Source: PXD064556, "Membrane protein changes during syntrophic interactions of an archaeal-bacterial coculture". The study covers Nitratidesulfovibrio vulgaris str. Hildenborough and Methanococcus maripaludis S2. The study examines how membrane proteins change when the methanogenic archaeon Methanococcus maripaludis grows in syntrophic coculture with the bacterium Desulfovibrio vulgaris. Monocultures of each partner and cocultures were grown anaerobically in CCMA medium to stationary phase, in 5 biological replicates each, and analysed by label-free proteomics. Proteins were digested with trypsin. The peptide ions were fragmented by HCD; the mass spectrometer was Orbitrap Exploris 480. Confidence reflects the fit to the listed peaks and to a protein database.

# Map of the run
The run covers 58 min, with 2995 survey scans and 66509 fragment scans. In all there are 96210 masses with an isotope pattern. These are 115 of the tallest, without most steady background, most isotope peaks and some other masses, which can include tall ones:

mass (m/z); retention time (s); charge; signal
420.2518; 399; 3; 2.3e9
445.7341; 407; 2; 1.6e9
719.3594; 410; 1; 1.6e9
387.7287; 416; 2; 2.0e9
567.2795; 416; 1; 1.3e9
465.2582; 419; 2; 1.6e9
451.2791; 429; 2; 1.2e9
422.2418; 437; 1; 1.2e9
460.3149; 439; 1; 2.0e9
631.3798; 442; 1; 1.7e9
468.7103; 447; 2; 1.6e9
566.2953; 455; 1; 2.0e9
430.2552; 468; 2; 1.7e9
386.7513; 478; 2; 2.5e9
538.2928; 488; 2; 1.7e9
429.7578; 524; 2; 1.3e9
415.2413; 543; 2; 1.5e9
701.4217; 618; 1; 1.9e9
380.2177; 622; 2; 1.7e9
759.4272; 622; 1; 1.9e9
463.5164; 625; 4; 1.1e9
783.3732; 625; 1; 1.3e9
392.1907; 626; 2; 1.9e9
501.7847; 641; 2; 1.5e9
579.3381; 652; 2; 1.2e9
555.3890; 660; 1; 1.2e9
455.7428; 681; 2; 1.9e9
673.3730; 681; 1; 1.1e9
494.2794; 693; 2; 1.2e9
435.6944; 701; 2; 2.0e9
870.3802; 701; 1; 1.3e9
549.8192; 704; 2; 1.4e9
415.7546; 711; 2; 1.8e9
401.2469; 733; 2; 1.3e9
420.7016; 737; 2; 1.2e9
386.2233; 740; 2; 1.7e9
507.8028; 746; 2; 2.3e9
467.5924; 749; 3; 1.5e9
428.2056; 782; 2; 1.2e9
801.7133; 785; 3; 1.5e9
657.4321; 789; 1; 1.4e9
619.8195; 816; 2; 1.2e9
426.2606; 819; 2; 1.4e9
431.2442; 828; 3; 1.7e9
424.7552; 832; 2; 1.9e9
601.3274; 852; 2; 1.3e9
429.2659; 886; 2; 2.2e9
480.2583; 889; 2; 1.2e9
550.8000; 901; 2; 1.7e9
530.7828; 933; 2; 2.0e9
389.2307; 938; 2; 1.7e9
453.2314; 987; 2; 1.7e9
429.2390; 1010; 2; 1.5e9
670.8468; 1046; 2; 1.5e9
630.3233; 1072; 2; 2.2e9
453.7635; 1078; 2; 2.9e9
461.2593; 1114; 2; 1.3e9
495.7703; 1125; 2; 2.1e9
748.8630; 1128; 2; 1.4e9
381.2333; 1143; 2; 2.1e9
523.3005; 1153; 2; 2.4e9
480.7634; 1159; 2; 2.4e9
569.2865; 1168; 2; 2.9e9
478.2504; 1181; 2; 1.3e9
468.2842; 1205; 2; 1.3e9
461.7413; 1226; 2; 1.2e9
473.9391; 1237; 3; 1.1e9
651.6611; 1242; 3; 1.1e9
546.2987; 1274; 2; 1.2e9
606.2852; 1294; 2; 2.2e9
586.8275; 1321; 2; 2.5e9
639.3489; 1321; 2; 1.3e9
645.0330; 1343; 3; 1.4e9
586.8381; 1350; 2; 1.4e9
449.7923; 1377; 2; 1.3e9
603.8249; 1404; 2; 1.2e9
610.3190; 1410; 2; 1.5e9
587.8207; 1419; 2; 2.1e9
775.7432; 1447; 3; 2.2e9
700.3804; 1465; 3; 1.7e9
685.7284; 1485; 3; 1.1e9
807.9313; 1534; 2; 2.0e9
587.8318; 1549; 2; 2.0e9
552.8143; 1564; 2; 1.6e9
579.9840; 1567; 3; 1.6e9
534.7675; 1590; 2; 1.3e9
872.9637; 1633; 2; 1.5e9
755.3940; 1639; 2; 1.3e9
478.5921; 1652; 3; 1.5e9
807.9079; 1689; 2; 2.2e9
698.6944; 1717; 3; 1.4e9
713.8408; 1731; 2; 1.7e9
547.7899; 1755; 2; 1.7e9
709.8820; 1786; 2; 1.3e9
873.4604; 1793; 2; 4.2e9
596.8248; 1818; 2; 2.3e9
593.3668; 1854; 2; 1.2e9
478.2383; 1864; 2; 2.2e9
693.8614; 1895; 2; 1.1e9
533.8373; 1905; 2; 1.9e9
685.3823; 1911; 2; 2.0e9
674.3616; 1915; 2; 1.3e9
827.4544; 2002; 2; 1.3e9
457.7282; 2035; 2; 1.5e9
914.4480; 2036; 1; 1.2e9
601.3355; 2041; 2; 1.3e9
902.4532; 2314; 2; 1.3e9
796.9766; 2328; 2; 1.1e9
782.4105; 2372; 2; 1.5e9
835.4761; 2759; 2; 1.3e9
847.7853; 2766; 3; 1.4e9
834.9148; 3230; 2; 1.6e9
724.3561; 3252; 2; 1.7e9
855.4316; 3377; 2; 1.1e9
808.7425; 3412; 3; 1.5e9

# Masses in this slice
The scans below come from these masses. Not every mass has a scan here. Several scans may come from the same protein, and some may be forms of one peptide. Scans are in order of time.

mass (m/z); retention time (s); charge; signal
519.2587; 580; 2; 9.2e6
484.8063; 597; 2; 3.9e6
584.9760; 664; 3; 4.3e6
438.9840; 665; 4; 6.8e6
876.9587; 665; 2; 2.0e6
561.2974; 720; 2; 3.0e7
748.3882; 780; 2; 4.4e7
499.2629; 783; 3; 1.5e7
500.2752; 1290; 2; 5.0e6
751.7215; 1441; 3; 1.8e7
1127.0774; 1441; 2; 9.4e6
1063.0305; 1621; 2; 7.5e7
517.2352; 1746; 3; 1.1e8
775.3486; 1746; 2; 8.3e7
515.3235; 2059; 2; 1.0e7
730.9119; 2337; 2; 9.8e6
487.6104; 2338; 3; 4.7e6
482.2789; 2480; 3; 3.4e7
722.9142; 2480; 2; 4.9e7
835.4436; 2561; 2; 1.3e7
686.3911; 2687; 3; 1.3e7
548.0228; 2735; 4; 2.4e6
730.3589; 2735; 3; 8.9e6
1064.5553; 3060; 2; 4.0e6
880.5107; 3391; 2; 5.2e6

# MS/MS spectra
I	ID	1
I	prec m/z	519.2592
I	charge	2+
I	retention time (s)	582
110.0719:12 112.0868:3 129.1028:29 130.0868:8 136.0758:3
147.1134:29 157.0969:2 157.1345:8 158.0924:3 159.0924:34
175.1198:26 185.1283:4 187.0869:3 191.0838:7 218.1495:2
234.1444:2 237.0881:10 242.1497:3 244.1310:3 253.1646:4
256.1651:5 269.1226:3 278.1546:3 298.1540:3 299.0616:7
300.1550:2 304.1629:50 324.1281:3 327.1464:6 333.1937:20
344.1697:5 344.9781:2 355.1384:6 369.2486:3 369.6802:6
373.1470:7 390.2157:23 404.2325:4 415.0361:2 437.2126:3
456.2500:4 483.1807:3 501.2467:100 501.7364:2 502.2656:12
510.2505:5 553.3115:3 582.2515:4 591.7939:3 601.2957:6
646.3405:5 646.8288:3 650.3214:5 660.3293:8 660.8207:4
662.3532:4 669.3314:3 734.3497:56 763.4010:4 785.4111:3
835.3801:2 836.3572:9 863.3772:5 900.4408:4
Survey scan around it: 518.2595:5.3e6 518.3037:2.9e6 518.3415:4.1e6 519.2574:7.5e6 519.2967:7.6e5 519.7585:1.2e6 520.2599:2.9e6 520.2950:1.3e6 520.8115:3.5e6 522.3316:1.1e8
Fragment ions: 734.3497 = b6; 304.1629 = y2; 175.1198 = y1; 836.3572 = y6-NH3; 157.1345 = a2; 369.6802 = y5^2+; 863.3772 = b7; 510.2505 = prec-H2O^2+; 456.2500 = b4; 185.1283 = b2; 582.2515 = y4; 158.0924 = y1-NH3; 136.0758 = immonium Y; 112.0868 = immonium R-NH3; 300.1550 = b3; 835.3801 = y6-H2O
Candidate: ALDRYDER
Certainty: possible, 60%
From: Exodeoxyribonuclease 7 large subunit (xseA, Q72CD7, Nitratidesulfovibrio vulgaris), if the peptide is right

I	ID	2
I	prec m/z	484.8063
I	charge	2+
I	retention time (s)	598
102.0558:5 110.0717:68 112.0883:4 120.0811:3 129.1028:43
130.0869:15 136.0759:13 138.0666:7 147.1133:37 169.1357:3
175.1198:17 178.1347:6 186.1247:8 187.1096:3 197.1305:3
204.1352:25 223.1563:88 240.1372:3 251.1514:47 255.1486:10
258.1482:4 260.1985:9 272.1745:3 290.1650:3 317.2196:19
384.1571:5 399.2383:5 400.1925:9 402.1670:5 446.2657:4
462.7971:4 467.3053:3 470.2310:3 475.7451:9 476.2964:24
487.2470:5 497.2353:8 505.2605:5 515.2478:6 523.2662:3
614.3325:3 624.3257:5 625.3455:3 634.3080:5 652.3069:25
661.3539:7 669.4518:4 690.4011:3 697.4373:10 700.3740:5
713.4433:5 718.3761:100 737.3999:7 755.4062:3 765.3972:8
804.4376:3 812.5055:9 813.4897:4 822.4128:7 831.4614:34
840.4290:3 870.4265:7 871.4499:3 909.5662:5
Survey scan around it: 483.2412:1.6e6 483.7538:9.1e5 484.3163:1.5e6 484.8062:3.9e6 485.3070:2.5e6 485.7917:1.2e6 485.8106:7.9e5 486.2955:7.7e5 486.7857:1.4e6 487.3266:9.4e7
Fragment ions: 476.2964 = prec-NH3^2+; 175.1198 = y1; 255.1486 = y2-NH3; 697.4373 = b7; 812.5055 = y8; 713.4433 = y7; 112.0883 = immonium R-NH3; 272.1745 = y2
Candidate: RVAVVTAPR
Certainty: probable, 90%
From: Exodeoxyribonuclease 7 large subunit (xseA, Q72CD7, Nitratidesulfovibrio vulgaris)

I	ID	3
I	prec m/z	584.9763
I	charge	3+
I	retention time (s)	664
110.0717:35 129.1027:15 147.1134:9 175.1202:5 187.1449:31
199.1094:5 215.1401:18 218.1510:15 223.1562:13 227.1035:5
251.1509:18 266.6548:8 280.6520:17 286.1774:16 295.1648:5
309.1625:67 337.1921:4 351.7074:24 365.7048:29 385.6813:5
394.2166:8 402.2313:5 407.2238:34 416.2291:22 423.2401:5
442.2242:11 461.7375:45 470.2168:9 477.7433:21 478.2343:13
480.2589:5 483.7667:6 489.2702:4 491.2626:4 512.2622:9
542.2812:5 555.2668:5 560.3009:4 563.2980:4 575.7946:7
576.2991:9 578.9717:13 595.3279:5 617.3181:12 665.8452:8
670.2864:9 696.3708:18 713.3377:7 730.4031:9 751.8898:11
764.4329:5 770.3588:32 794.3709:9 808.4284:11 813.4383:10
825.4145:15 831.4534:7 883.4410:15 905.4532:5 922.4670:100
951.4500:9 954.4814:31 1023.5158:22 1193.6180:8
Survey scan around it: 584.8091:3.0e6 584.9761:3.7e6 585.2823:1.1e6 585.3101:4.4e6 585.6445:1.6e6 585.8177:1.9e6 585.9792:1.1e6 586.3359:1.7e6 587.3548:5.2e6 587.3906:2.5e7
Fragment ions: 922.4670 = y7; 309.1625 = b6^2+; 461.7375 = y7^2+; 110.0717 = immonium H; 407.2238 = b8-H2O^2+; 187.1449 = internal LT-CO; 365.7048 = b7^2+; 416.2291 = b8^2+; 1023.5158 = y8; 696.3708 = y5; 215.1401 = internal LT; 251.1509 = b2; 280.6520 = b5^2+; 286.1774 = internal LAT; 825.4145 = y6; 129.1027 = y1-H2O; 578.9717 = prec-H2O^3+; 223.1562 = a2; 617.3181 = b6; 751.8898 = y13^2+; 808.4284 = y14^2+; 813.4383 = b8-H2O; 512.2622 = y8^2+; 730.4031 = b7; 147.1134 = y1; 1193.6180 = y10; 665.8452 = y11^2+; 831.4534 = b8; 227.1035 = internal PE; 542.2812 = b5-H2O; 423.2401 = b4; 199.1094 = internal TP; 595.3279 = y4; 560.3009 = b5
Candidate: HLATHGLTPETYREK
Certainty: confident, 99%
From: Transcriptional regulator, putative (DVU_3084, Q726M2, Nitratidesulfovibrio vulgaris)

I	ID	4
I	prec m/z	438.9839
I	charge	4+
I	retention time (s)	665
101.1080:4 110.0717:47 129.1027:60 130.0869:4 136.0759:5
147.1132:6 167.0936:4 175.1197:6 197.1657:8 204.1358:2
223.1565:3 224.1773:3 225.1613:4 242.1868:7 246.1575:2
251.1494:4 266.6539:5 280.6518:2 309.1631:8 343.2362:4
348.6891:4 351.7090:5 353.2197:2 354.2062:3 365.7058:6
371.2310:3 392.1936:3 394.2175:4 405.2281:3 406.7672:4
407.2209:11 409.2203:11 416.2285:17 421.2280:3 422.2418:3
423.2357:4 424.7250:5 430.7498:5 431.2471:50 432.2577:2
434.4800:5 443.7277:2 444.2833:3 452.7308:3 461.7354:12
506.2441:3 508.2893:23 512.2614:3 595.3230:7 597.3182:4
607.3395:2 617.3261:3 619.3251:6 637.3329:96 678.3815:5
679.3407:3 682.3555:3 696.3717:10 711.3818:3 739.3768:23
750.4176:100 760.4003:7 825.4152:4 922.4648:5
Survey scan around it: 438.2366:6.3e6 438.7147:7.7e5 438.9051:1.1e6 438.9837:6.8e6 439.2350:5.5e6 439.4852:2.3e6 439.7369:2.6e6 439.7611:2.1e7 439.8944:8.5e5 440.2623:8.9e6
The same neutral mass as scan 3, in a different charge state and at about the same time. Shared peaks include scan 3's b8^2+, y1, y4, y5, y6, y7, y7^2+ and y8^2+.
Fragment ions: 129.1027 = y1-H2O; 110.0717 = immonium H; 739.3768 = b13^2+; 416.2285 = b8^2+; 461.7354 = y7^2+; 407.2209 = b8-H2O^2+; 696.3717 = y5; 309.1631 = b6^2+; 595.3230 = y4; 147.1132 = y1; 365.7058 = b7^2+; 922.4648 = y7; 136.0759 = immonium Y; 434.4800 = prec-H2O^4+; 101.1080 = immonium K; 251.1494 = b2; 597.3182 = y10^2+; 130.0869 = y1-NH3; 348.6891 = y5^2+; 825.4152 = y6; 423.2357 = b4; 223.1565 = a2; 617.3261 = b6; 405.2281 = b4-H2O; 452.7308 = y7-H2O^2+; 512.2614 = y8^2+; 679.3407 = y5-NH3; 432.2577 = y3; 280.6518 = b5^2+
Candidate: HLATHGLTPETYREK
Certainty: confident, 99%
From: Transcriptional regulator, putative (DVU_3084, Q726M2, Nitratidesulfovibrio vulgaris)
Another precursor seems to contribute: KLEVYAR [z=2] - 175.1197 = y1; 242.1868 = b2; 246.1575 = y2; 371.2310 = b3; 409.2203 = y3; 508.2893 = y4; 637.3329 = y5; 750.4176 = y6

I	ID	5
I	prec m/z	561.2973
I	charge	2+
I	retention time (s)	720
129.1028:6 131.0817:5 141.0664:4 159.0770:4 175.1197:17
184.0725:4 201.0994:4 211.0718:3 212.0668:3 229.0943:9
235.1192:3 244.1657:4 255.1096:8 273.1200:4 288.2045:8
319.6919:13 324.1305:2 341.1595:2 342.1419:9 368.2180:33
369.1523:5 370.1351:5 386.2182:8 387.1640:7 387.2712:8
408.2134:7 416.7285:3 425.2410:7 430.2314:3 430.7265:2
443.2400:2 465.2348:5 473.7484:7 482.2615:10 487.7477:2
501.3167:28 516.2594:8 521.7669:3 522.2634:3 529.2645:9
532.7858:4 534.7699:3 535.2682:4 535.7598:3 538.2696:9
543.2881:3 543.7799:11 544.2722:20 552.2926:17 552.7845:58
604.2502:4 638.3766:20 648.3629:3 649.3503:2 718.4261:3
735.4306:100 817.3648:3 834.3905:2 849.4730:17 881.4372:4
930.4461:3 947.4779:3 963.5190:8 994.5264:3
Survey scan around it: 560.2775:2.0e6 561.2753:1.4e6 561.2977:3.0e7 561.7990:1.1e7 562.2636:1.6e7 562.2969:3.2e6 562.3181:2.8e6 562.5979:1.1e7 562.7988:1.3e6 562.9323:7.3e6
Fragment ions: no assignments
Candidate: no reliable match

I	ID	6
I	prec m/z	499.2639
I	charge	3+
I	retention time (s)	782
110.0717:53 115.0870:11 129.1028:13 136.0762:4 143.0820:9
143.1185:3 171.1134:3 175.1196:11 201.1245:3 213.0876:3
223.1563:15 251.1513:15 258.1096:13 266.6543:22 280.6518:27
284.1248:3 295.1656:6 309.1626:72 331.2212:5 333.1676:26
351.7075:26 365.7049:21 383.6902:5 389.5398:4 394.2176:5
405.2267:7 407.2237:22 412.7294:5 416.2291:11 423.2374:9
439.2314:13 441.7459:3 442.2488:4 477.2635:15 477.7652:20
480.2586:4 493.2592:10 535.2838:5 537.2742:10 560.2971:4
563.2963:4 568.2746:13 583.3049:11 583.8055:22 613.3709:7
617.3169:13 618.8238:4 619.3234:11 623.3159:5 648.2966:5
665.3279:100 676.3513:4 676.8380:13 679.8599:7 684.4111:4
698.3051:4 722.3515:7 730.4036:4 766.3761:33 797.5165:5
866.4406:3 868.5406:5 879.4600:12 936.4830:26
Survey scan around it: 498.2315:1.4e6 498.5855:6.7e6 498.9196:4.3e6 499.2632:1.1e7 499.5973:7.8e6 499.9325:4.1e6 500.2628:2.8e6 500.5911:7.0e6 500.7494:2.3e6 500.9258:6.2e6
Compared with scan 4, the neutral mass is about 257.14 Da lighter. The peaks in common include scan 4's b2, b4, b5^2+, b6, b6^2+, b7^2+ and b8^2+. Moved by the same mass, divided by the ion's charge: that scan's y3 to 175.1196 (y1 here), y5 to 439.2314 (y3 here), y6 to 568.2746 (y4 here), y7 to 665.3279 (y5 here), y7^2+ to 333.1676 (y5^2+ here).
Fragment ions: 665.3279 = y5; 309.1626 = b6^2+; 110.0717 = immonium H; 766.3761 = y6; 280.6518 = b5^2+; 936.4830 = y8; 333.1676 = y5^2+; 407.2237 = b8-H2O^2+; 365.7049 = b7^2+; 251.1513 = b2; 223.1563 = a2; 617.3169 = b6; 439.2314 = y3; 568.2746 = y4; 879.4600 = y7; 175.1196 = y1; 416.2291 = b8^2+; 493.2592 = prec-H2O^3+; 537.2742 = y9^2+; 423.2374 = b4; 679.8599 = y12^2+; 405.2267 = b4-H2O; 623.3159 = y11^2+; 383.6902 = y6^2+; 648.2966 = y5-NH3; 136.0762 = immonium Y; 560.2971 = b5; 730.4036 = b7; 143.1185 = internal GL-CO; 171.1134 = internal GL
Candidate: HLATHGLTPETYR
Certainty: confident, 99%
From: Transcriptional regulator, putative (DVU_3084, Q726M2, Nitratidesulfovibrio vulgaris)

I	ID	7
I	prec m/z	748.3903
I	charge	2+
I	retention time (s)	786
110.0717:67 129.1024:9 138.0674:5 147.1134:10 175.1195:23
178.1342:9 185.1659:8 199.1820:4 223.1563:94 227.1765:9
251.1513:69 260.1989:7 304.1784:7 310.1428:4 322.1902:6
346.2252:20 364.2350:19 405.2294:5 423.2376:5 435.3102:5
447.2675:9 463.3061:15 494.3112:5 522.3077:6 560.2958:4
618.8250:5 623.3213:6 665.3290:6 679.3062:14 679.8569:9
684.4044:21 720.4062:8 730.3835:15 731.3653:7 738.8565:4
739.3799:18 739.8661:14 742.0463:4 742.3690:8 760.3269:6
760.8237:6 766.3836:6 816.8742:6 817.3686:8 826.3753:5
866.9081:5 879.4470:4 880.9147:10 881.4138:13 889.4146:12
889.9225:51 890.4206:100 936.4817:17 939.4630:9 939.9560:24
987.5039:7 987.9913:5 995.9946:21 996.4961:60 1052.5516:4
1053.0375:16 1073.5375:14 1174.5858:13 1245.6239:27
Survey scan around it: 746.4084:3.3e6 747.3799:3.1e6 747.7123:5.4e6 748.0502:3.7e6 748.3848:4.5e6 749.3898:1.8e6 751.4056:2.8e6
Same neutral mass as scan 6, at another charge and at about the same time. Recurring here: scan 6's b5, y1, y5, y6, y7, y8, y11^2+ and y12^2+.
Fragment ions: 223.1563 = a2; 251.1513 = b2; 110.0717 = immonium H; 1245.6239 = y11; 175.1195 = y1; 739.3799 = prec-H2O^2+; 936.4817 = y8; 1073.5375 = y9; 739.8661 = prec-NH3^2+; 1174.5858 = y10; 679.8569 = y12^2+; 304.1784 = b3-H2O; 322.1902 = b3; 766.3836 = y6; 623.3213 = y11^2+; 665.3290 = y5; 405.2294 = b4-H2O; 423.2376 = b4; 560.2958 = b5; 879.4470 = y7
Candidate: HLATHGLTPETYR
Certainty: confident, 99%
From: Transcriptional regulator, putative (DVU_3084, Q726M2, Nitratidesulfovibrio vulgaris)

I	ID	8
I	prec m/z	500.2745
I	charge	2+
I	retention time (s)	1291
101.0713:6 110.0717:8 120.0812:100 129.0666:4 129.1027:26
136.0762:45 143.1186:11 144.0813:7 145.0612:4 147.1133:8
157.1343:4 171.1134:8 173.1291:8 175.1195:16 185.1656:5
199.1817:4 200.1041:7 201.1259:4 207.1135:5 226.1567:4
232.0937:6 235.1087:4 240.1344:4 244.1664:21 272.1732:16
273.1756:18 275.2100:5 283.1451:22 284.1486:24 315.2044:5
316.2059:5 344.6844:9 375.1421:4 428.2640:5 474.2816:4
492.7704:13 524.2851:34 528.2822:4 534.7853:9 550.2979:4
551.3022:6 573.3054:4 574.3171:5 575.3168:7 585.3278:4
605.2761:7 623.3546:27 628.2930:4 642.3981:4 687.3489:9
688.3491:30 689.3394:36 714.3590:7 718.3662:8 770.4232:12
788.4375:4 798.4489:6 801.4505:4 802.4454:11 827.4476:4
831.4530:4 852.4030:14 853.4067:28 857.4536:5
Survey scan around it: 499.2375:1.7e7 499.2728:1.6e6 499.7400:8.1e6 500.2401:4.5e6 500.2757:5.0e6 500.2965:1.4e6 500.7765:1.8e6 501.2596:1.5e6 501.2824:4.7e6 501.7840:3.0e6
Fragment ions: 120.0812 = immonium F; 283.1451 = b6^2+; 175.1195 = y1; 687.3489 = y5; 110.0717 = immonium H; 200.1041 = b3; 101.0713 = a2; 129.0666 = b2; 550.2979 = y4
Candidate: GAAIHDFLR
Certainty: likely, 65%
From: Exodeoxyribonuclease 7 large subunit (xseA, Q72CD7, Nitratidesulfovibrio vulgaris), if the peptide is right

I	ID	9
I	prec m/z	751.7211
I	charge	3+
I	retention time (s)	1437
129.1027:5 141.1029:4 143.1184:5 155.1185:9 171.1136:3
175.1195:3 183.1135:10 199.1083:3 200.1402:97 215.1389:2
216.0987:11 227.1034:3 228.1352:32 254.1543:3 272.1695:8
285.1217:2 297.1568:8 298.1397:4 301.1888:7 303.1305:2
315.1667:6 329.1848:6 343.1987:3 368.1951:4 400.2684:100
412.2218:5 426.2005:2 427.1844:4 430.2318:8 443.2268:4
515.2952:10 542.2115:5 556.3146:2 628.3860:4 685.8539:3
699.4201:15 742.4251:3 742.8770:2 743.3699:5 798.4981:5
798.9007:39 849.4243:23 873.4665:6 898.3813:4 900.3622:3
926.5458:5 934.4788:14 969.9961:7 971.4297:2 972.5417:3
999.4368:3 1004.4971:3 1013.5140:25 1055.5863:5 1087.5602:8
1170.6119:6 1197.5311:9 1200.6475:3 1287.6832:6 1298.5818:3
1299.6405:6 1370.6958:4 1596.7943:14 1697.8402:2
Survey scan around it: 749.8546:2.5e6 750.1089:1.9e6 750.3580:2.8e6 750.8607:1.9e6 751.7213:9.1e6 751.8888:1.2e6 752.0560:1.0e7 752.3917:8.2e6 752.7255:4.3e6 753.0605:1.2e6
Fragment ions: 400.2684 = y3; 200.1402 = a2; 798.9007 = y14^2+; 228.1352 = b2; 1013.5140 = y19^2+; 849.4243 = y15^2+; 699.4201 = y6; 1596.7943 = y14; 934.4788 = y17^2+; 216.0987 = internal SAG; 515.2952 = y4; 297.1568 = b3-H2O; 969.9961 = y18^2+; 315.1667 = b3; 1170.6119 = y10; 329.1848 = internal ISAG; 542.2115 = internal PEAED; 129.1027 = y1-H2O; 1055.5863 = y9; 926.5458 = y8; 143.1184 = internal GI-CO; 1370.6958 = y12; 368.1951 = b4-H2O; 298.1397 = b3-NH3; 628.3860 = y5; 443.2268 = b5; 427.1844 = internal PEAE; 171.1136 = internal GI; 343.1987 = internal AGIT; 227.1034 = internal PE; 685.8539 = y12^2+; 199.1083 = internal TP; 215.1389 = internal IT; 426.2005 = b5-NH3; 1697.8402 = y15; 556.3146 = b6
Candidate: NISAGITPEAEDEQVAIDPRK
Certainty: confident, 99%
From: Transcriptional regulator, putative (DVU_3084, Q726M2, Nitratidesulfovibrio vulgaris)

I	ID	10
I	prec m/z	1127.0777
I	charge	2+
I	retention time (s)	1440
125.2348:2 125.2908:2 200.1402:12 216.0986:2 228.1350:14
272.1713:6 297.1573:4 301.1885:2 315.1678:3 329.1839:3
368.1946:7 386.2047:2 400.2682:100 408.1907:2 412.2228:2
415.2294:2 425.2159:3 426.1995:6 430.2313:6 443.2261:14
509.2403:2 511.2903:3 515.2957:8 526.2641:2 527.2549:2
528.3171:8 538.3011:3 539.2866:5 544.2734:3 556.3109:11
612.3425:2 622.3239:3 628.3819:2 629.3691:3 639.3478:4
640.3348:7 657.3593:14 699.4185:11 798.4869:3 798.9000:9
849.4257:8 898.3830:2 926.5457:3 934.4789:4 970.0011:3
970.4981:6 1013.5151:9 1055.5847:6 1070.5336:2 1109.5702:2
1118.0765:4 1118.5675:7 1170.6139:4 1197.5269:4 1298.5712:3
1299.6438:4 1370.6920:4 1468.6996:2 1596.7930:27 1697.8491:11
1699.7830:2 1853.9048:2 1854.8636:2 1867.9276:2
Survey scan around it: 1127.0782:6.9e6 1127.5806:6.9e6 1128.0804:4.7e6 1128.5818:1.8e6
The same neutral mass as scan 9, at another charge and at about the same time. Shared peaks include that scan's y12, y14, y14^2+, y15, y15^2+, y17^2+, y18^2+ and y19^2+.
Fragment ions: 400.2682 = y3; 1596.7930 = y14; 443.2261 = b5; 228.1350 = b2; 657.3593 = b7; 200.1402 = a2; 1697.8491 = y15; 699.4185 = y6; 556.3109 = b6; 1013.5151 = y19^2+; 798.9000 = y14^2+; 515.2957 = y4; 528.3171 = a6; 849.4257 = y15^2+; 640.3348 = b7-NH3; 1118.5675 = prec-NH3^2+; 368.1946 = b4-H2O; 426.1995 = b5-NH3; 1055.5847 = y9; 970.4981 = y18^2+ isotope; 539.2866 = b6-NH3; 934.4789 = y17^2+; 297.1573 = b3-H2O; 1118.0765 = prec-H2O^2+; 639.3478 = b7-H2O; 1370.6920 = y12; 1170.6139 = y10; 329.1839 = internal ISAG; 425.2159 = b5-H2O; 315.1678 = b3; 798.4869 = y7; 926.5457 = y8; 538.3011 = b6-H2O; 970.0011 = y18^2+; 216.0986 = internal SAG; 628.3819 = y5; 415.2294 = a5; 386.2047 = b4
Candidate: NISAGITPEAEDEQVAIDPRK
Certainty: confident, 99%
From: Transcriptional regulator, putative (DVU_3084, Q726M2, Nitratidesulfovibrio vulgaris)

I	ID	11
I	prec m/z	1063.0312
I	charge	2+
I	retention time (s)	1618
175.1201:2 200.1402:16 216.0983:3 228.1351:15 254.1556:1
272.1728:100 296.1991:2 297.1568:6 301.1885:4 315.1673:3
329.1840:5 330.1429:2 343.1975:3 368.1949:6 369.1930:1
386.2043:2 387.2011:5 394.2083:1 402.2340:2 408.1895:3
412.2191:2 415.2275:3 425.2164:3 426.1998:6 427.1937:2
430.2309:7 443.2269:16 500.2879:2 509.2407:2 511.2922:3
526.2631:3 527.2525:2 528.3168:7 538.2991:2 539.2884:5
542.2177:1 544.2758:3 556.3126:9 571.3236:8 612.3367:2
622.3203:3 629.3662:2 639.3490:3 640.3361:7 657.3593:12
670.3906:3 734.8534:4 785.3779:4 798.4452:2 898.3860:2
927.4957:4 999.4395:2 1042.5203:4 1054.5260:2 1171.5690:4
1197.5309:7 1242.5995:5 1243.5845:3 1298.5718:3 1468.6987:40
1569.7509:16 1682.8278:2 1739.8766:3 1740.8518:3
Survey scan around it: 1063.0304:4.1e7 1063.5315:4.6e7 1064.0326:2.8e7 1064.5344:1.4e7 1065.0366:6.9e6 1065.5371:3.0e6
Relative to scan 10, the neutral mass is about 128.09 Da lighter. The peaks in common include that scan's b2, b3, b4, b5, b6 and b7. Moved by the same mass: that scan's y3 to 272.1728 (y2 here), y4 to 387.2011 (y3 here), y5 to 500.2879 (y4 here), y6 to 571.3236 (y5 here), y7 to 670.3906 (y6 here).
Fragment ions: 272.1728 = y2; 1468.6987 = y13; 200.1402 = a2; 443.2269 = b5; 1569.7509 = y14; 228.1351 = b2; 657.3593 = b7; 556.3126 = b6; 571.3236 = y5; 528.3168 = a6; 640.3361 = b7-NH3; 297.1568 = b3-H2O; 426.1998 = b5-NH3; 368.1949 = b4-H2O; 387.2011 = y3; 1242.5995 = y11; 539.2884 = b6-NH3; 329.1840 = internal ISAG; 734.8534 = y13^2+; 1042.5203 = y9; 927.4957 = y8; 785.3779 = y14^2+; 1171.5690 = y10; 216.0983 = internal SAG; 639.3490 = b7-H2O; 315.1673 = b3; 425.2164 = b5-H2O; 343.1975 = internal AGIT; 670.3906 = y6; 500.2879 = y4; 629.3662 = a7; 175.1201 = y1; 798.4452 = y7; 1682.8278 = y15; 386.2043 = b4; 538.2991 = b6-H2O; 1054.5260 = prec-NH3^2+; 369.1930 = y3-H2O
Candidate: NISAGITPEAEDEQVAIDPR
Certainty: confident, 99%
From: Transcriptional regulator, putative (DVU_3084, Q726M2, Nitratidesulfovibrio vulgaris)

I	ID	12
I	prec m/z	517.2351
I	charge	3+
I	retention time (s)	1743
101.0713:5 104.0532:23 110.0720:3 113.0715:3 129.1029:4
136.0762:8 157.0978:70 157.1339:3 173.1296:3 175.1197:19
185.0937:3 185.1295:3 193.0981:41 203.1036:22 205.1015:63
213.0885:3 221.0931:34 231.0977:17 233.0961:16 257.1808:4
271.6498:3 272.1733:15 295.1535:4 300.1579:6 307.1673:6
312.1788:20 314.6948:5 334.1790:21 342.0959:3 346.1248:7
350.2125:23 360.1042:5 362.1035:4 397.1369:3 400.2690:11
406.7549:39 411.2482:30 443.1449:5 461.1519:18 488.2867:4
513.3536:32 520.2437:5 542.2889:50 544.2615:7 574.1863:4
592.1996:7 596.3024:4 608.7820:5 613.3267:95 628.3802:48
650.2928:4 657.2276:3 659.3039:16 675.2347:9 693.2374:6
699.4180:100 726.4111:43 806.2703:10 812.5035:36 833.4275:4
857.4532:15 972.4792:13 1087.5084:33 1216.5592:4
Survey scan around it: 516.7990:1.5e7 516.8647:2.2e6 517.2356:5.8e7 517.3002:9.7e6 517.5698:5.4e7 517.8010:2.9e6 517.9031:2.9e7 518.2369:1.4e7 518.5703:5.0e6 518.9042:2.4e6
Fragment ions: 613.3267 = y5; 205.1015 = a2; 542.2889 = y4; 726.4111 = y6; 1087.5084 = y9; 411.2482 = y3; 104.0532 = immonium M; 203.1036 = internal TE-CO; 312.1788 = y2; 175.1197 = y1; 461.1519 = internal TEDD; 231.0977 = internal TE; 233.0961 = b2; 659.3039 = y11^2+; 857.4532 = y7; 972.4792 = y8; 806.2703 = b7-H2O; 675.2347 = b6-H2O; 346.1248 = internal TED; 544.2615 = y9^2+; 693.2374 = b6; 307.1673 = y5^2+; 608.7820 = y10^2+; 360.1042 = internal EDD; 362.1035 = internal DDM; 1216.5592 = y10; 650.2928 = y11-H2O^2+; 596.3024 = y5-NH3; 295.1535 = y2-NH3; 157.1339 = internal LA-CO; 342.0959 = internal EDD-H2O; 185.1295 = internal LA; 110.0720 = immonium H; 213.0885 = internal TE-H2O; 271.6498 = y4^2+
Candidate: TMTEDDMLAMVHR
Certainty: confident, 99%
From: Transcriptional regulator, putative (DVU_3084, Q726M2, Nitratidesulfovibrio vulgaris)

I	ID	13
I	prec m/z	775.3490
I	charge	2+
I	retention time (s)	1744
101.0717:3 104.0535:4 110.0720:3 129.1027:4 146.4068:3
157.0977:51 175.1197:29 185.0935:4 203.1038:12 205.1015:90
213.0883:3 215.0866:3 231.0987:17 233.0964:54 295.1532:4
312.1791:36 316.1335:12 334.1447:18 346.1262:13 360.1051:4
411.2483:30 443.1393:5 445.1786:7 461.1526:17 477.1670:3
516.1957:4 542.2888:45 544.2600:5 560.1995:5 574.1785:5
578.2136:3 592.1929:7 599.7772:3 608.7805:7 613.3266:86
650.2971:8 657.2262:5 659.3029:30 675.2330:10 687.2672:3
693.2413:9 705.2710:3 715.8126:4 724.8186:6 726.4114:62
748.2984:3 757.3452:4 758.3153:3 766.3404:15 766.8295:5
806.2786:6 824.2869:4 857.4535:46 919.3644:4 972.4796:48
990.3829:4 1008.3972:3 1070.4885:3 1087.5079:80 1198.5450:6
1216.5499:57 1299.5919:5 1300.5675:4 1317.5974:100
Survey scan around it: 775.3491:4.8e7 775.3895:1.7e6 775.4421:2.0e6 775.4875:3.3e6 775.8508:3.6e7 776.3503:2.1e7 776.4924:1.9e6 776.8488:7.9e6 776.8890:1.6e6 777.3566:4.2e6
Same neutral mass as scan 12, in a different charge state and at about the same time. The peaks in common include that scan's y6, y7, y8, y9, y9^2+, y10, y10^2+ and y11^2+.
Fragment ions: 1317.5974 = y11; 205.1015 = a2; 613.3266 = y5; 1087.5079 = y9; 726.4114 = y6; 1216.5499 = y10; 233.0964 = b2; 972.4796 = y8; 857.4535 = y7; 542.2888 = y4; 312.1791 = y2; 411.2483 = y3; 659.3029 = y11^2+; 175.1197 = y1; 334.1447 = b3; 231.0987 = internal TE; 461.1526 = internal TEDD; 766.3404 = prec-H2O^2+; 346.1262 = internal TED; 203.1038 = internal TE-CO; 316.1335 = b3-H2O; 675.2330 = b6-H2O; 693.2413 = b6; 650.2971 = y11-H2O^2+; 608.7805 = y10^2+; 445.1786 = b4-H2O; 806.2786 = b7-H2O; 724.8186 = y12^2+; 1198.5450 = y10-H2O; 1299.5919 = y11-H2O; 766.8295 = prec-NH3^2+; 560.1995 = b5-H2O; 544.2600 = y9^2+; 104.0535 = immonium M; 715.8126 = y12-H2O^2+; 1300.5675 = y11-NH3; 919.3644 = b8-H2O; 295.1532 = y2-NH3; 360.1051 = internal EDD; 824.2869 = b7; 578.2136 = b5; 1070.4885 = y9-NH3; 477.1670 = internal MTED; 599.7772 = y10-H2O^2+; 110.0720 = immonium H; 213.0883 = internal TE-H2O; 215.0866 = b2-H2O; 1008.3972 = b9
Candidate: TMTEDDMLAMVHR
Certainty: confident, 99%
From: Transcriptional regulator, putative (DVU_3084, Q726M2, Nitratidesulfovibrio vulgaris)

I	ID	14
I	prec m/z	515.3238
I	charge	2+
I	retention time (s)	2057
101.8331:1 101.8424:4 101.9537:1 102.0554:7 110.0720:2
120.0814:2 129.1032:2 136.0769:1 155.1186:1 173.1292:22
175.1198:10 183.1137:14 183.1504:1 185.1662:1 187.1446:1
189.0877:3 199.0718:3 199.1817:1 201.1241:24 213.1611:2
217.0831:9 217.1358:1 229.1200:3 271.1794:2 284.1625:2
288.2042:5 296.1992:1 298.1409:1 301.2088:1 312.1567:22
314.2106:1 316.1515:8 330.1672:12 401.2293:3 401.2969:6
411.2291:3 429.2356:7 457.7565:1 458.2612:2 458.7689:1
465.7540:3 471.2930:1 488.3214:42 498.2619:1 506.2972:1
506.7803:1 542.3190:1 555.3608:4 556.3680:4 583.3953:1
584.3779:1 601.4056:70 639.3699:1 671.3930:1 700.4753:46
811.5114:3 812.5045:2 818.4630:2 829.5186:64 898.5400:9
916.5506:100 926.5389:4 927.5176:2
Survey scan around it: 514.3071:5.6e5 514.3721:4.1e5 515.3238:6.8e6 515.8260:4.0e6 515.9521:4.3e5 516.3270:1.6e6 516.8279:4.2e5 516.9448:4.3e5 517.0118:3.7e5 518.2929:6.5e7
Fragment ions: 916.5506 = y8; 601.4056 = y5; 829.5186 = y7; 700.4753 = y6; 488.3214 = y4; 201.1241 = b2; 312.1567 = b3-H2O; 173.1292 = a2; 183.1137 = b2-H2O; 330.1672 = b3; 175.1198 = y1; 217.0831 = internal SE; 898.5400 = y8-H2O; 316.1515 = internal SEV; 102.0554 = immonium E; 429.2356 = b4; 288.2042 = y2; 811.5114 = y7-H2O; 199.0718 = internal SE-H2O; 189.0877 = internal SE-CO; 229.1200 = internal EV; 411.2291 = b4-H2O; 271.1794 = y2-NH3; 213.1611 = internal VL; 584.3779 = y5-NH3; 185.1662 = internal VL-CO; 296.1992 = internal LSL-H2O; 298.1409 = internal SEV-H2O; 471.2930 = y4-NH3; 314.2106 = internal LSL; 583.3953 = y5-H2O; 542.3190 = b5; 301.2088 = y5^2+
Candidate: ISEVLSLLR
Certainty: confident, 99%
From: Transcriptional modulator of MazE/toxin, MazF (DVU_1509, Q72BX5, Nitratidesulfovibrio vulgaris)

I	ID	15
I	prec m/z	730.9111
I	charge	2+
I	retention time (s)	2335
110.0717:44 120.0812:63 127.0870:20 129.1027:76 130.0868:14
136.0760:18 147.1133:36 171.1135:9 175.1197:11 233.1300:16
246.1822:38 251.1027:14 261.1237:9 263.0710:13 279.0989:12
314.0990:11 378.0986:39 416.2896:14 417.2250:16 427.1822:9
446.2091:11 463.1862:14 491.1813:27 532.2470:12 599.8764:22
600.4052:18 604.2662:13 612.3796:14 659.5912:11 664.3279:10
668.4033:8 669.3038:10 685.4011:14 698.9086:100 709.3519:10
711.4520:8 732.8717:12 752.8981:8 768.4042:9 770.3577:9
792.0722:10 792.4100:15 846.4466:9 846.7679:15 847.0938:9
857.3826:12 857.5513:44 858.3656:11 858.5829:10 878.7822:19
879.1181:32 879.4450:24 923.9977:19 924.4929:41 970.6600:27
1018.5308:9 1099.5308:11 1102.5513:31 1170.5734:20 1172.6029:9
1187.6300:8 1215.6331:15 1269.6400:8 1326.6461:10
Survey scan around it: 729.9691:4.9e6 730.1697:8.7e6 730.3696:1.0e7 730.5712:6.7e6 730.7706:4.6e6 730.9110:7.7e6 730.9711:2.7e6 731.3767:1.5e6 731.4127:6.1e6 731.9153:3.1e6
Fragment ions: 698.9086 = prec-CH4SO^2+; 129.1027 = y1-H2O; 857.5513 = y8; 378.0986 = b3; 246.1822 = y2; 147.1133 = y1; 1102.5513 = b10; 491.1813 = b4; 599.8764 = y11^2+; 600.4052 = y6; 1215.6331 = b11; 416.2896 = y4; 130.0868 = y1-NH3; 463.1862 = a4; 263.0710 = b2; 604.2662 = b5; 314.0990 = b3-CH4SO; 427.1822 = b4-CH4SO
Candidate: M[+15.9949]DDLLKEALGIVK
Certainty: confident, 99%
From: Transcriptional regulator, putative (DVU_3084, Q726M2, Nitratidesulfovibrio vulgaris)
Another precursor seems to contribute: AMKDYVASFPYAAIARDQLAHGVAELSTHDNQR [z=5] - 175.1197 = y1; 417.2250 = y3; 446.2091 = b4; 532.2470 = y4; 770.3577 = y6; 1326.6461 = y12

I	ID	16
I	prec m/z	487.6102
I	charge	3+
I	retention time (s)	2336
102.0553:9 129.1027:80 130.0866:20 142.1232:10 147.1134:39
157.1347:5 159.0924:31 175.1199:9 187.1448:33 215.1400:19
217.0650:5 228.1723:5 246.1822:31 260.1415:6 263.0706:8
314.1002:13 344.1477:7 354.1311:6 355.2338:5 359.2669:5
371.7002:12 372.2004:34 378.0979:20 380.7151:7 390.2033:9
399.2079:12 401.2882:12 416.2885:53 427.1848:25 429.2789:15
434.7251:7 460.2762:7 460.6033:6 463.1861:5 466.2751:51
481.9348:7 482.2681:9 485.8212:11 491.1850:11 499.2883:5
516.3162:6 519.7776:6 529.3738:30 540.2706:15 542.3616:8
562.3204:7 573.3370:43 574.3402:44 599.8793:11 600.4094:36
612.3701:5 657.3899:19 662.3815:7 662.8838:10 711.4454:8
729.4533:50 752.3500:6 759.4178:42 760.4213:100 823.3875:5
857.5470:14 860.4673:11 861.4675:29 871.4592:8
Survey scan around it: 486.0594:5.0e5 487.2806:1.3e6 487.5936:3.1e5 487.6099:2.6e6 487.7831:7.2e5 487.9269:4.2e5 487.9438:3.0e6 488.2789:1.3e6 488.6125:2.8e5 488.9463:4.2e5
The same neutral mass as scan 15, in a different charge state and at about the same time. Recurring here: that scan's b3, b4, y1, y2, y4, y6, y8 and y11^2+.
Fragment ions: 129.1027 = y1-H2O; 416.2885 = y4; 466.2751 = prec-CH4SO^3+; 729.4533 = y7; 147.1134 = y1; 600.4094 = y6; 246.1822 = y2; 529.3738 = y5; 427.1848 = b4-CH4SO; 130.0866 = y1-NH3; 378.0979 = b3; 657.3899 = y12^2+; 429.2789 = y8^2+; 540.2706 = b5-CH4SO; 857.5470 = y8; 314.1002 = b3-CH4SO; 599.8793 = y11^2+; 485.8212 = y9^2+; 491.1850 = b4; 482.2681 = prec-NH3^3+ isotope; 102.0553 = immonium E; 542.3616 = y10^2+; 263.0706 = b2; 711.4454 = y7-H2O; 481.9348 = prec-NH3^3+; 344.1477 = internal DDL; 463.1861 = a4; 228.1723 = y2-H2O; 355.2338 = internal ALGI; 359.2669 = y3
Candidate: M[+15.9949]DDLLKEALGIVK
Certainty: confident, 99%
From: Transcriptional regulator, putative (DVU_3084, Q726M2, Nitratidesulfovibrio vulgaris)

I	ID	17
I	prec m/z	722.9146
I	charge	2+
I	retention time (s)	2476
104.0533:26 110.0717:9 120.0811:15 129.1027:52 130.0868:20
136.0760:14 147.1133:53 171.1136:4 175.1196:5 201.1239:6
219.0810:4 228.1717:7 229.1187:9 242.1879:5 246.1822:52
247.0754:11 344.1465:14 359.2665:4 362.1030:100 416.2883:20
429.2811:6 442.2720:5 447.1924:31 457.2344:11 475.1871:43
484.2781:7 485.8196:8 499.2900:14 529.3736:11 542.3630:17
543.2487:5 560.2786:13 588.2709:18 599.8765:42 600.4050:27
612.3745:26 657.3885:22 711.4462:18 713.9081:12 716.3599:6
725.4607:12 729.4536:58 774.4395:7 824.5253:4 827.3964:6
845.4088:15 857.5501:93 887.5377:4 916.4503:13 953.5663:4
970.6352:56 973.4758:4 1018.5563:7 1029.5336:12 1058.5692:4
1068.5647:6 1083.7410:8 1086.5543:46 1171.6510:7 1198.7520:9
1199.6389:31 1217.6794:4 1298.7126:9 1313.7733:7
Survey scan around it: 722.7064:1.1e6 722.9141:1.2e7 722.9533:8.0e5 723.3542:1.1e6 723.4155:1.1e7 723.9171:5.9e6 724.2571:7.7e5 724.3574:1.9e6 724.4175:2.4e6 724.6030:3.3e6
Relative to scan 15, the neutral mass is about 15.99 Da lighter. Recurring here: that scan's y1, y2, y4, y6, y8 and y11^2+. Moved by the same mass: that scan's b2 to 247.0754, b3 to 362.1030, b4 to 475.1871, b5 to 588.2709, b10 to 1086.5543.
Fragment ions: 362.1030 = b3; 857.5501 = y8; 729.4536 = y7; 970.6352 = y9; 147.1133 = y1; 246.1822 = y2; 129.1027 = y1-H2O; 1086.5543 = b10; 475.1871 = b4; 599.8765 = y11^2+; 447.1924 = a4; 1199.6389 = b11; 600.4050 = y6; 104.0533 = immonium M; 657.3885 = y12^2+; 416.2883 = y4; 130.0868 = y1-NH3; 588.2709 = b5; 711.4462 = y7-H2O; 542.3630 = y10^2+; 845.4088 = b7; 344.1465 = internal DDL; 560.2786 = a5; 916.4503 = b8; 713.9081 = prec-H2O^2+; 1029.5336 = b9; 529.3736 = y5; 247.0754 = b2; 457.2344 = internal DDLL; 1298.7126 = b12; 1198.7520 = y11; 229.1187 = internal DL; 485.8196 = y9^2+; 1313.7733 = y12; 228.1717 = y2-H2O; 1171.6510 = a11; 429.2811 = y8^2+; 827.3964 = b7-H2O; 201.1239 = internal DL-CO; 242.1879 = internal LK; 219.0810 = a2; 171.1136 = internal LG; 359.2665 = y3
Candidate: MDDLLKEALGIVK
Certainty: confident, 99%
From: Transcriptional regulator, putative (DVU_3084, Q726M2, Nitratidesulfovibrio vulgaris)

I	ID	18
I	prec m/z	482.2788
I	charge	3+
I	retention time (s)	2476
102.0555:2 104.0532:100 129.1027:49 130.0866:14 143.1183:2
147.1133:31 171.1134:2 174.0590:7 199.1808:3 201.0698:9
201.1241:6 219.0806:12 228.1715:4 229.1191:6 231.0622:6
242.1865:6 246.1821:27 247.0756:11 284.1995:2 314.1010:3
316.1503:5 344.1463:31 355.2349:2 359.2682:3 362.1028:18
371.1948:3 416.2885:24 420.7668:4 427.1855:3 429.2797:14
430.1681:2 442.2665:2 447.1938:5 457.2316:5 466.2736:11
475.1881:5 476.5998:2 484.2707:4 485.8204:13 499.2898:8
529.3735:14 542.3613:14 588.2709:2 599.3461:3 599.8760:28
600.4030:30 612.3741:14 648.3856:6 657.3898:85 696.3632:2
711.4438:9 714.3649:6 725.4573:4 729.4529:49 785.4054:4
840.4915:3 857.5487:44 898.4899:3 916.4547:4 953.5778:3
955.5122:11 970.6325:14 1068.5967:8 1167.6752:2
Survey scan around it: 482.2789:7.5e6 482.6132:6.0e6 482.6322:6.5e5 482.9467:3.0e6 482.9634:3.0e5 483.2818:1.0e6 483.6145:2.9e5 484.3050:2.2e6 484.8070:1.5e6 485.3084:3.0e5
The same neutral mass as scan 17, in a different charge state and at about the same time. Recurring here: scan 17's y7, y8, y8^2+, y9, y9^2+, y10^2+, y11^2+ and y12^2+.
Fragment ions: 104.0532 = immonium M; 657.3898 = y12^2+; 729.4529 = y7; 129.1027 = y1-H2O; 857.5487 = y8; 147.1133 = y1; 344.1463 = internal DDL; 599.8760 = y11^2+; 246.1821 = y2; 416.2885 = y4; 362.1028 = b3; 130.0866 = y1-NH3; 542.3613 = y10^2+; 429.2797 = y8^2+; 529.3735 = y5; 970.6325 = y9; 485.8204 = y9^2+; 219.0806 = a2; 247.0756 = b2; 711.4438 = y7-H2O; 231.0622 = internal DD; 242.1865 = internal LK; 648.3856 = y12-H2O^2+; 229.1191 = internal DL; 201.1241 = internal DL-CO; 457.2316 = internal DDLL; 447.1938 = a4; 475.1881 = b4; 228.1715 = y2-H2O; 420.7668 = y8-NH3^2+; 916.4547 = b8; 371.1948 = internal EALG; 359.2682 = y3; 355.2349 = internal ALGI; 476.5998 = prec-NH3^3+; 102.0555 = immonium E; 284.1995 = internal LGI; 588.2709 = b5; 442.2665 = internal LKEA; 143.1183 = internal LG-CO; 171.1134 = internal LG
Candidate: MDDLLKEALGIVK
Certainty: confident, 99%
From: Transcriptional regulator, putative (DVU_3084, Q726M2, Nitratidesulfovibrio vulgaris)

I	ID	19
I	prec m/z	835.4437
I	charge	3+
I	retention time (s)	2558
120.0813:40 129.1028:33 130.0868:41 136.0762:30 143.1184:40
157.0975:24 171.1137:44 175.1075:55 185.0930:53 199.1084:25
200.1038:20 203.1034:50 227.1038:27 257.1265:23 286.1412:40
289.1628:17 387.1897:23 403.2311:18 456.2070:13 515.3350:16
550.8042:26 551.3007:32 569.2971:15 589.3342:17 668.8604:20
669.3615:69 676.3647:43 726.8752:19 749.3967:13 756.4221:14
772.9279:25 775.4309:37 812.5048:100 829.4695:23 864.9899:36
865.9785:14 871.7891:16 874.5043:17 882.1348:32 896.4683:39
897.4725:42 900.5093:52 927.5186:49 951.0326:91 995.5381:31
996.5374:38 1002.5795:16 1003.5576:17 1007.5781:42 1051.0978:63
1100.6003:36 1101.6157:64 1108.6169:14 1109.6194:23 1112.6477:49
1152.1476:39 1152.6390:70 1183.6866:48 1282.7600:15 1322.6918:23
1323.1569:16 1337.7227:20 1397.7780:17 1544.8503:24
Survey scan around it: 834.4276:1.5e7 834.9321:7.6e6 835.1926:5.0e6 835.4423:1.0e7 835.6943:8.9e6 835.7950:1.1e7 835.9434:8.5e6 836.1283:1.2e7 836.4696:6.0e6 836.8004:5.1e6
Fragment ions: no assignments
Candidate: not identified

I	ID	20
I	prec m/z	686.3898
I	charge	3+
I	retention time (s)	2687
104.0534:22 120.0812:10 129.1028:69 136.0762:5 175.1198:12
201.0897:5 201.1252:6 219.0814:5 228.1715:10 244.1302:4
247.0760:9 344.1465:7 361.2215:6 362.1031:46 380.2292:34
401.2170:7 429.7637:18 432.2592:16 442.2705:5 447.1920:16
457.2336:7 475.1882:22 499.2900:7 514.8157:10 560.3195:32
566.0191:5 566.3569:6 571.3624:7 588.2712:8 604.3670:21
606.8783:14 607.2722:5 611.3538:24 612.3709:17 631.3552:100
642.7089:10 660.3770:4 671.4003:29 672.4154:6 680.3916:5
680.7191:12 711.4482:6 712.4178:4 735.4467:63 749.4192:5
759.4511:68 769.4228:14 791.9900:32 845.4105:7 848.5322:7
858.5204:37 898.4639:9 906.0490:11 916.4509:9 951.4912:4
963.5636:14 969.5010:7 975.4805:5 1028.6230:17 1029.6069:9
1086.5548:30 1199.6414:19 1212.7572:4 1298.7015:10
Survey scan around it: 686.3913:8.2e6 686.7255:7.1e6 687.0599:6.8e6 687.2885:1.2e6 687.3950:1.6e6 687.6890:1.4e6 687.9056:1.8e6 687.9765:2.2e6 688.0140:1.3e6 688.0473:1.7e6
Relative to scan 17, this peptide measures about 612.33 Da heavier. The peaks in common include scan 17's b3, b4, b5, b7, b8, b10, b11 and b12. Shifted by that mass, divided by the ion's charge: scan 17's y1 to 759.4511 (y7 here), y2 to 858.5204 (y8 here), y4 to 1028.6230 (y10 here), y6 to 1212.7572 (y12 here), y8^2+ to 735.4467 (y14^2+ here).
Fragment ions: 631.3552 = y6; 759.4511 = y7; 735.4467 = y14^2+; 362.1031 = b3; 858.5204 = y8; 380.2292 = y7^2+; 560.3195 = y5; 791.9900 = y15^2+; 1086.5548 = b10; 671.4003 = y13^2+; 475.1882 = b4; 104.0534 = immonium M; 604.3670 = y17^3+; 1199.6414 = b11; 429.7637 = y8^2+; 1028.6230 = y10; 447.1920 = a4; 432.2592 = y4; 606.8783 = y12^2+; 963.5636 = y18^2+; 175.1198 = y1; 680.7191 = prec-NH3^3+; 906.0490 = y17^2+; 514.8157 = y10^2+; 228.1715 = internal VK; 642.7089 = y18^3+; 1298.7015 = b12; 247.0760 = b2; 916.4509 = b8; 588.2712 = b5; 344.1465 = internal DDL; 571.3624 = y11^2+; 848.5322 = y16^2+; 845.4105 = b7; 457.2336 = internal DDLL; 361.2215 = y3; 749.4192 = b14^2+; 219.0814 = a2; 442.2705 = internal LKEA; 680.3916 = prec-H2O^3+; 201.0897 = internal EA; 1212.7572 = y12
Candidate: MDDLLKEALGIVKAQASVR
Certainty: confident, 99%
From: Transcriptional regulator, putative (DVU_3084, Q726M2, Nitratidesulfovibrio vulgaris)

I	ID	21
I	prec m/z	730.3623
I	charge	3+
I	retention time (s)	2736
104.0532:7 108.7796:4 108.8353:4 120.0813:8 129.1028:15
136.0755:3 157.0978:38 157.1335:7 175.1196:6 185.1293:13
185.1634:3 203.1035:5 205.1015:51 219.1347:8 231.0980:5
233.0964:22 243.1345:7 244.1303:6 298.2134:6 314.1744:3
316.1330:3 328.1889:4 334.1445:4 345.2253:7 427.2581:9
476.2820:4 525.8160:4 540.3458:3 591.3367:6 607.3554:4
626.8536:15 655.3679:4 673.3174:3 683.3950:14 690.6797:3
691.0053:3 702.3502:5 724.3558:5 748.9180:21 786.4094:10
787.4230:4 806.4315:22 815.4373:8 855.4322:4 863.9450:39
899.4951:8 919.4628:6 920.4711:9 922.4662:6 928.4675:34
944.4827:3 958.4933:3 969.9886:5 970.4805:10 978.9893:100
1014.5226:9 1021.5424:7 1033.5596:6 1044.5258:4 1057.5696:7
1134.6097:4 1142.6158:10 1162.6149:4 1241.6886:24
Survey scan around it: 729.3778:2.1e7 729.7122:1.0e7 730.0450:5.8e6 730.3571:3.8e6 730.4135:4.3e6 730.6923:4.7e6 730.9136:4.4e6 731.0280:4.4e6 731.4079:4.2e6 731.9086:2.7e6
Relative to scan 12, the neutral mass is about 639.38 Da heavier. The peaks in common include that scan's b2 and y1. Shifted by that mass, divided by the ion's charge: that scan's y4^2+ to 591.3367 (y10^2+ here), y5^2+ to 626.8536 (y11^2+ here), y9^2+ to 863.9450 (y15^2+ here), y10^2+ to 928.4675 (y16^2+ here), y11^2+ to 978.9893 (y17^2+ here).
Fragment ions: 978.9893 = y17^2+; 205.1015 = a2; 863.9450 = y15^2+; 928.4675 = y16^2+; 806.4315 = y14^2+; 233.0964 = b2; 748.9180 = y13^2+; 626.8536 = y11^2+; 683.3950 = y12^2+; 970.4805 = y17-NH3^2+; 345.2253 = y3; 104.0532 = immonium M; 175.1196 = y1; 591.3367 = y10^2+; 919.4628 = y16-H2O^2+; 724.3558 = prec-H2O^3+; 231.0980 = internal TE; 203.1035 = internal TE-CO; 969.9886 = y17-H2O^2+; 334.1445 = b3; 476.2820 = y8^2+; 855.4322 = y15-NH3^2+; 525.8160 = y9^2+; 314.1744 = internal LAE; 316.1330 = b3-H2O
Candidate: TMTEDDMLAMVHRLAEGIR
Certainty: confident, 99%
From: Transcriptional regulator, putative (DVU_3084, Q726M2, Nitratidesulfovibrio vulgaris)
Another precursor seems to contribute: LALELDMIDKVIS [z=2] - 185.1293 = b2; 219.1347 = y2; 298.2134 = b3; 427.2581 = b4; 540.3458 = b5; 655.3679 = b6; 786.4094 = b7; 899.4951 = b8; 1014.5226 = b9; 1033.5596 = y9; 1142.6158 = b10; 1162.6149 = y10; 1241.6886 = b11

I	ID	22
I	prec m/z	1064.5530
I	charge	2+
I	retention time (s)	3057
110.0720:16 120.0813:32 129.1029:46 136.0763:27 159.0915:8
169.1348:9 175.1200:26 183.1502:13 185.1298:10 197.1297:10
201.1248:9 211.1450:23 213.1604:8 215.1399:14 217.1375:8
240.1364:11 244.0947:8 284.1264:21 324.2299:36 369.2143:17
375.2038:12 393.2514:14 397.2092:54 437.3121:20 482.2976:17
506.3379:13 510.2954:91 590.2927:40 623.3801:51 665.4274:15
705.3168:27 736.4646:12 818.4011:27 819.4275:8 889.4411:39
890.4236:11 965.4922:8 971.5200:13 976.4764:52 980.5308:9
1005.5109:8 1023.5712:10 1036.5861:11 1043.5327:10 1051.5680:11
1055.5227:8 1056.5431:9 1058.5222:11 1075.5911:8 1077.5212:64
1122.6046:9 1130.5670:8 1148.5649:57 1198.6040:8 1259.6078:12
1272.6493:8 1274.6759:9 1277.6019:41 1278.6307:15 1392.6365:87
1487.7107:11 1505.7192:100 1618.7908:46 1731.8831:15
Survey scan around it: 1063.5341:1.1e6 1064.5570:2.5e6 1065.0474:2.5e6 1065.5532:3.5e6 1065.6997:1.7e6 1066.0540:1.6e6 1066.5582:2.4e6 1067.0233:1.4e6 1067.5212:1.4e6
Fragment ions: 1505.7192 = y14; 510.2954 = b5; 1392.6365 = y13; 1077.5212 = y10; 1148.5649 = y11; 397.2092 = b4; 976.4764 = y9; 623.3801 = b6; 1618.7908 = y15; 1277.6019 = y12; 590.2927 = y5; 889.4411 = y8; 324.2299 = internal PLL; 818.4011 = y7; 705.3168 = y6; 175.1200 = y1; 211.1450 = internal PL; 284.1264 = b3; 437.3121 = internal PLLI; 482.2976 = a5; 369.2143 = a4; 665.4274 = internal PLLILD; 1731.8831 = y16; 971.5200 = y18^2+; 183.1502 = internal PL-CO; 736.4646 = b7; 1259.6078 = y12-H2O; 375.2038 = y3; 1051.5680 = b10; 1487.7107 = y14-H2O; 185.1298 = internal AL; 1023.5712 = a10; 980.5308 = b9
Candidate: DAPLLILDEATSALDSQAER
Certainty: confident, 99%
From: ABC transporter, ATP-binding protein/permease protein (DVU_1671, Q72BG5, Nitratidesulfovibrio vulgaris)

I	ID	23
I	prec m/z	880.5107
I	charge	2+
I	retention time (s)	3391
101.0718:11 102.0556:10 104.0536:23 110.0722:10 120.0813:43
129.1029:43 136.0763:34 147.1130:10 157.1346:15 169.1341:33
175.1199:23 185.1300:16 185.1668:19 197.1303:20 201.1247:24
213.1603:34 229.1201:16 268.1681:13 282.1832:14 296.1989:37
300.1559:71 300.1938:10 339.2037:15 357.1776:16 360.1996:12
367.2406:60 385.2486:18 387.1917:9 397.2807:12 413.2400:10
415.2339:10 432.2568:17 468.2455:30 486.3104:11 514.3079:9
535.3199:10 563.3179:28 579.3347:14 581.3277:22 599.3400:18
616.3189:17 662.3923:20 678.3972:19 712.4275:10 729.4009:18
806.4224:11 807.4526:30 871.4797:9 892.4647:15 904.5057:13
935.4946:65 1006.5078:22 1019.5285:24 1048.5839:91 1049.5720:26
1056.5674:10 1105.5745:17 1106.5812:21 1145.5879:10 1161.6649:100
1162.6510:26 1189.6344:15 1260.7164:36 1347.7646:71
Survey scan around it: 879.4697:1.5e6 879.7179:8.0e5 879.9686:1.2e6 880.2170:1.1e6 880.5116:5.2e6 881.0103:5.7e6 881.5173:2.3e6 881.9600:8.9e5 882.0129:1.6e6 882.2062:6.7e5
Fragment ions: 1161.6649 = y10; 1048.5839 = y9; 1347.7646 = y12; 300.1559 = b3; 935.4946 = y8; 120.0813 = immonium F; 1260.7164 = y11; 213.1603 = internal VI; 468.2455 = y8^2+; 201.1247 = internal IS; 175.1199 = y1; 581.3277 = y10^2+; 185.1668 = internal VI-CO; 678.3972 = y6; 599.3400 = b6; 432.2568 = y4; 357.1776 = internal QEV; 185.1300 = b2; 229.1201 = internal DI; 157.1346 = a2; 282.1832 = internal ISV-H2O; 579.3347 = y5; 101.0718 = immonium Q; 415.2339 = y4-NH3; 712.4275 = b7; 102.0556 = immonium E; 300.1938 = internal ISV; 413.2400 = b4; 871.4797 = prec-H2O^2+
Candidate: LADISVILQEVFSGIR
Certainty: confident, 99%
From: ABC transporter, ATP-binding protein/permease protein (DVU_1671, Q72BG5, Nitratidesulfovibrio vulgaris)

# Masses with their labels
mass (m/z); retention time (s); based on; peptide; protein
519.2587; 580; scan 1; ALDRYDER (uncertain); xseA, if the peptide is right
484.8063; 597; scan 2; RVAVVTAPR; xseA
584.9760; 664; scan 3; HLATHGLTPETYREK; Transcriptional regulator, putative (Q726M2)
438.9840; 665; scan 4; HLATHGLTPETYREK; Transcriptional regulator, putative (Q726M2)
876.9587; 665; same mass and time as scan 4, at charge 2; HLATHGLTPETYREK; Transcriptional regulator, putative (Q726M2)
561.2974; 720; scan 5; unlabelled; -
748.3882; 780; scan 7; HLATHGLTPETYR; Transcriptional regulator, putative (Q726M2)
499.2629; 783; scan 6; HLATHGLTPETYR; Transcriptional regulator, putative (Q726M2)
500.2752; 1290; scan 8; GAAIHDFLR (uncertain); xseA, if the peptide is right
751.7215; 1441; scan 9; NISAGITPEAEDEQVAIDPRK; Transcriptional regulator, putative (Q726M2)
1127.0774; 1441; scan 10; NISAGITPEAEDEQVAIDPRK; Transcriptional regulator, putative (Q726M2)
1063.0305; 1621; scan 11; NISAGITPEAEDEQVAIDPR; Transcriptional regulator, putative (Q726M2)
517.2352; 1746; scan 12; TMTEDDMLAMVHR; Transcriptional regulator, putative (Q726M2)
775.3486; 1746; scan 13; TMTEDDMLAMVHR; Transcriptional regulator, putative (Q726M2)
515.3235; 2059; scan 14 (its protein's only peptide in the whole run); ISEVLSLLR; Transcriptional modulator of MazE/toxin, MazF (Q72BX5) (rests on one peptide)
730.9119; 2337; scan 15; M[+15.9949]DDLLKEALGIVK; Transcriptional regulator, putative (Q726M2)
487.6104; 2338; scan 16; M[+15.9949]DDLLKEALGIVK; Transcriptional regulator, putative (Q726M2)
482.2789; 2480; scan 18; MDDLLKEALGIVK; Transcriptional regulator, putative (Q726M2)
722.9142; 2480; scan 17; MDDLLKEALGIVK; Transcriptional regulator, putative (Q726M2)
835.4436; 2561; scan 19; unlabelled; -
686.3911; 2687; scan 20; MDDLLKEALGIVKAQASVR; Transcriptional regulator, putative (Q726M2)
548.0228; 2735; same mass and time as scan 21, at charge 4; TMTEDDMLAMVHRLAEGIR; Transcriptional regulator, putative (Q726M2)
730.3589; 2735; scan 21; TMTEDDMLAMVHRLAEGIR; Transcriptional regulator, putative (Q726M2)
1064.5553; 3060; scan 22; DAPLLILDEATSALDSQAER; ABC transporter, ATP-binding protein/permease protein (Q72BG5)
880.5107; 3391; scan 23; LADISVILQEVFSGIR; ABC transporter, ATP-binding protein/permease protein (Q72BG5)

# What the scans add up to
- Scans 3, 4, 6, 7, 9, 10, 11, 12, 13, 15, 16, 17, 18, 20 and 21: 8 peptides of Transcriptional regulator, putative (DVU_3084, Q726M2, Nitratidesulfovibrio vulgaris). These scans cover residues 1-59 and 82-96 of its 128 residues.
- Scans 22 and 23: 2 peptides of ABC transporter, ATP-binding protein/permease protein (DVU_1671, Q72BG5, Nitratidesulfovibrio vulgaris). These scans cover residues 201-216 and 499-518 of its 601 residues.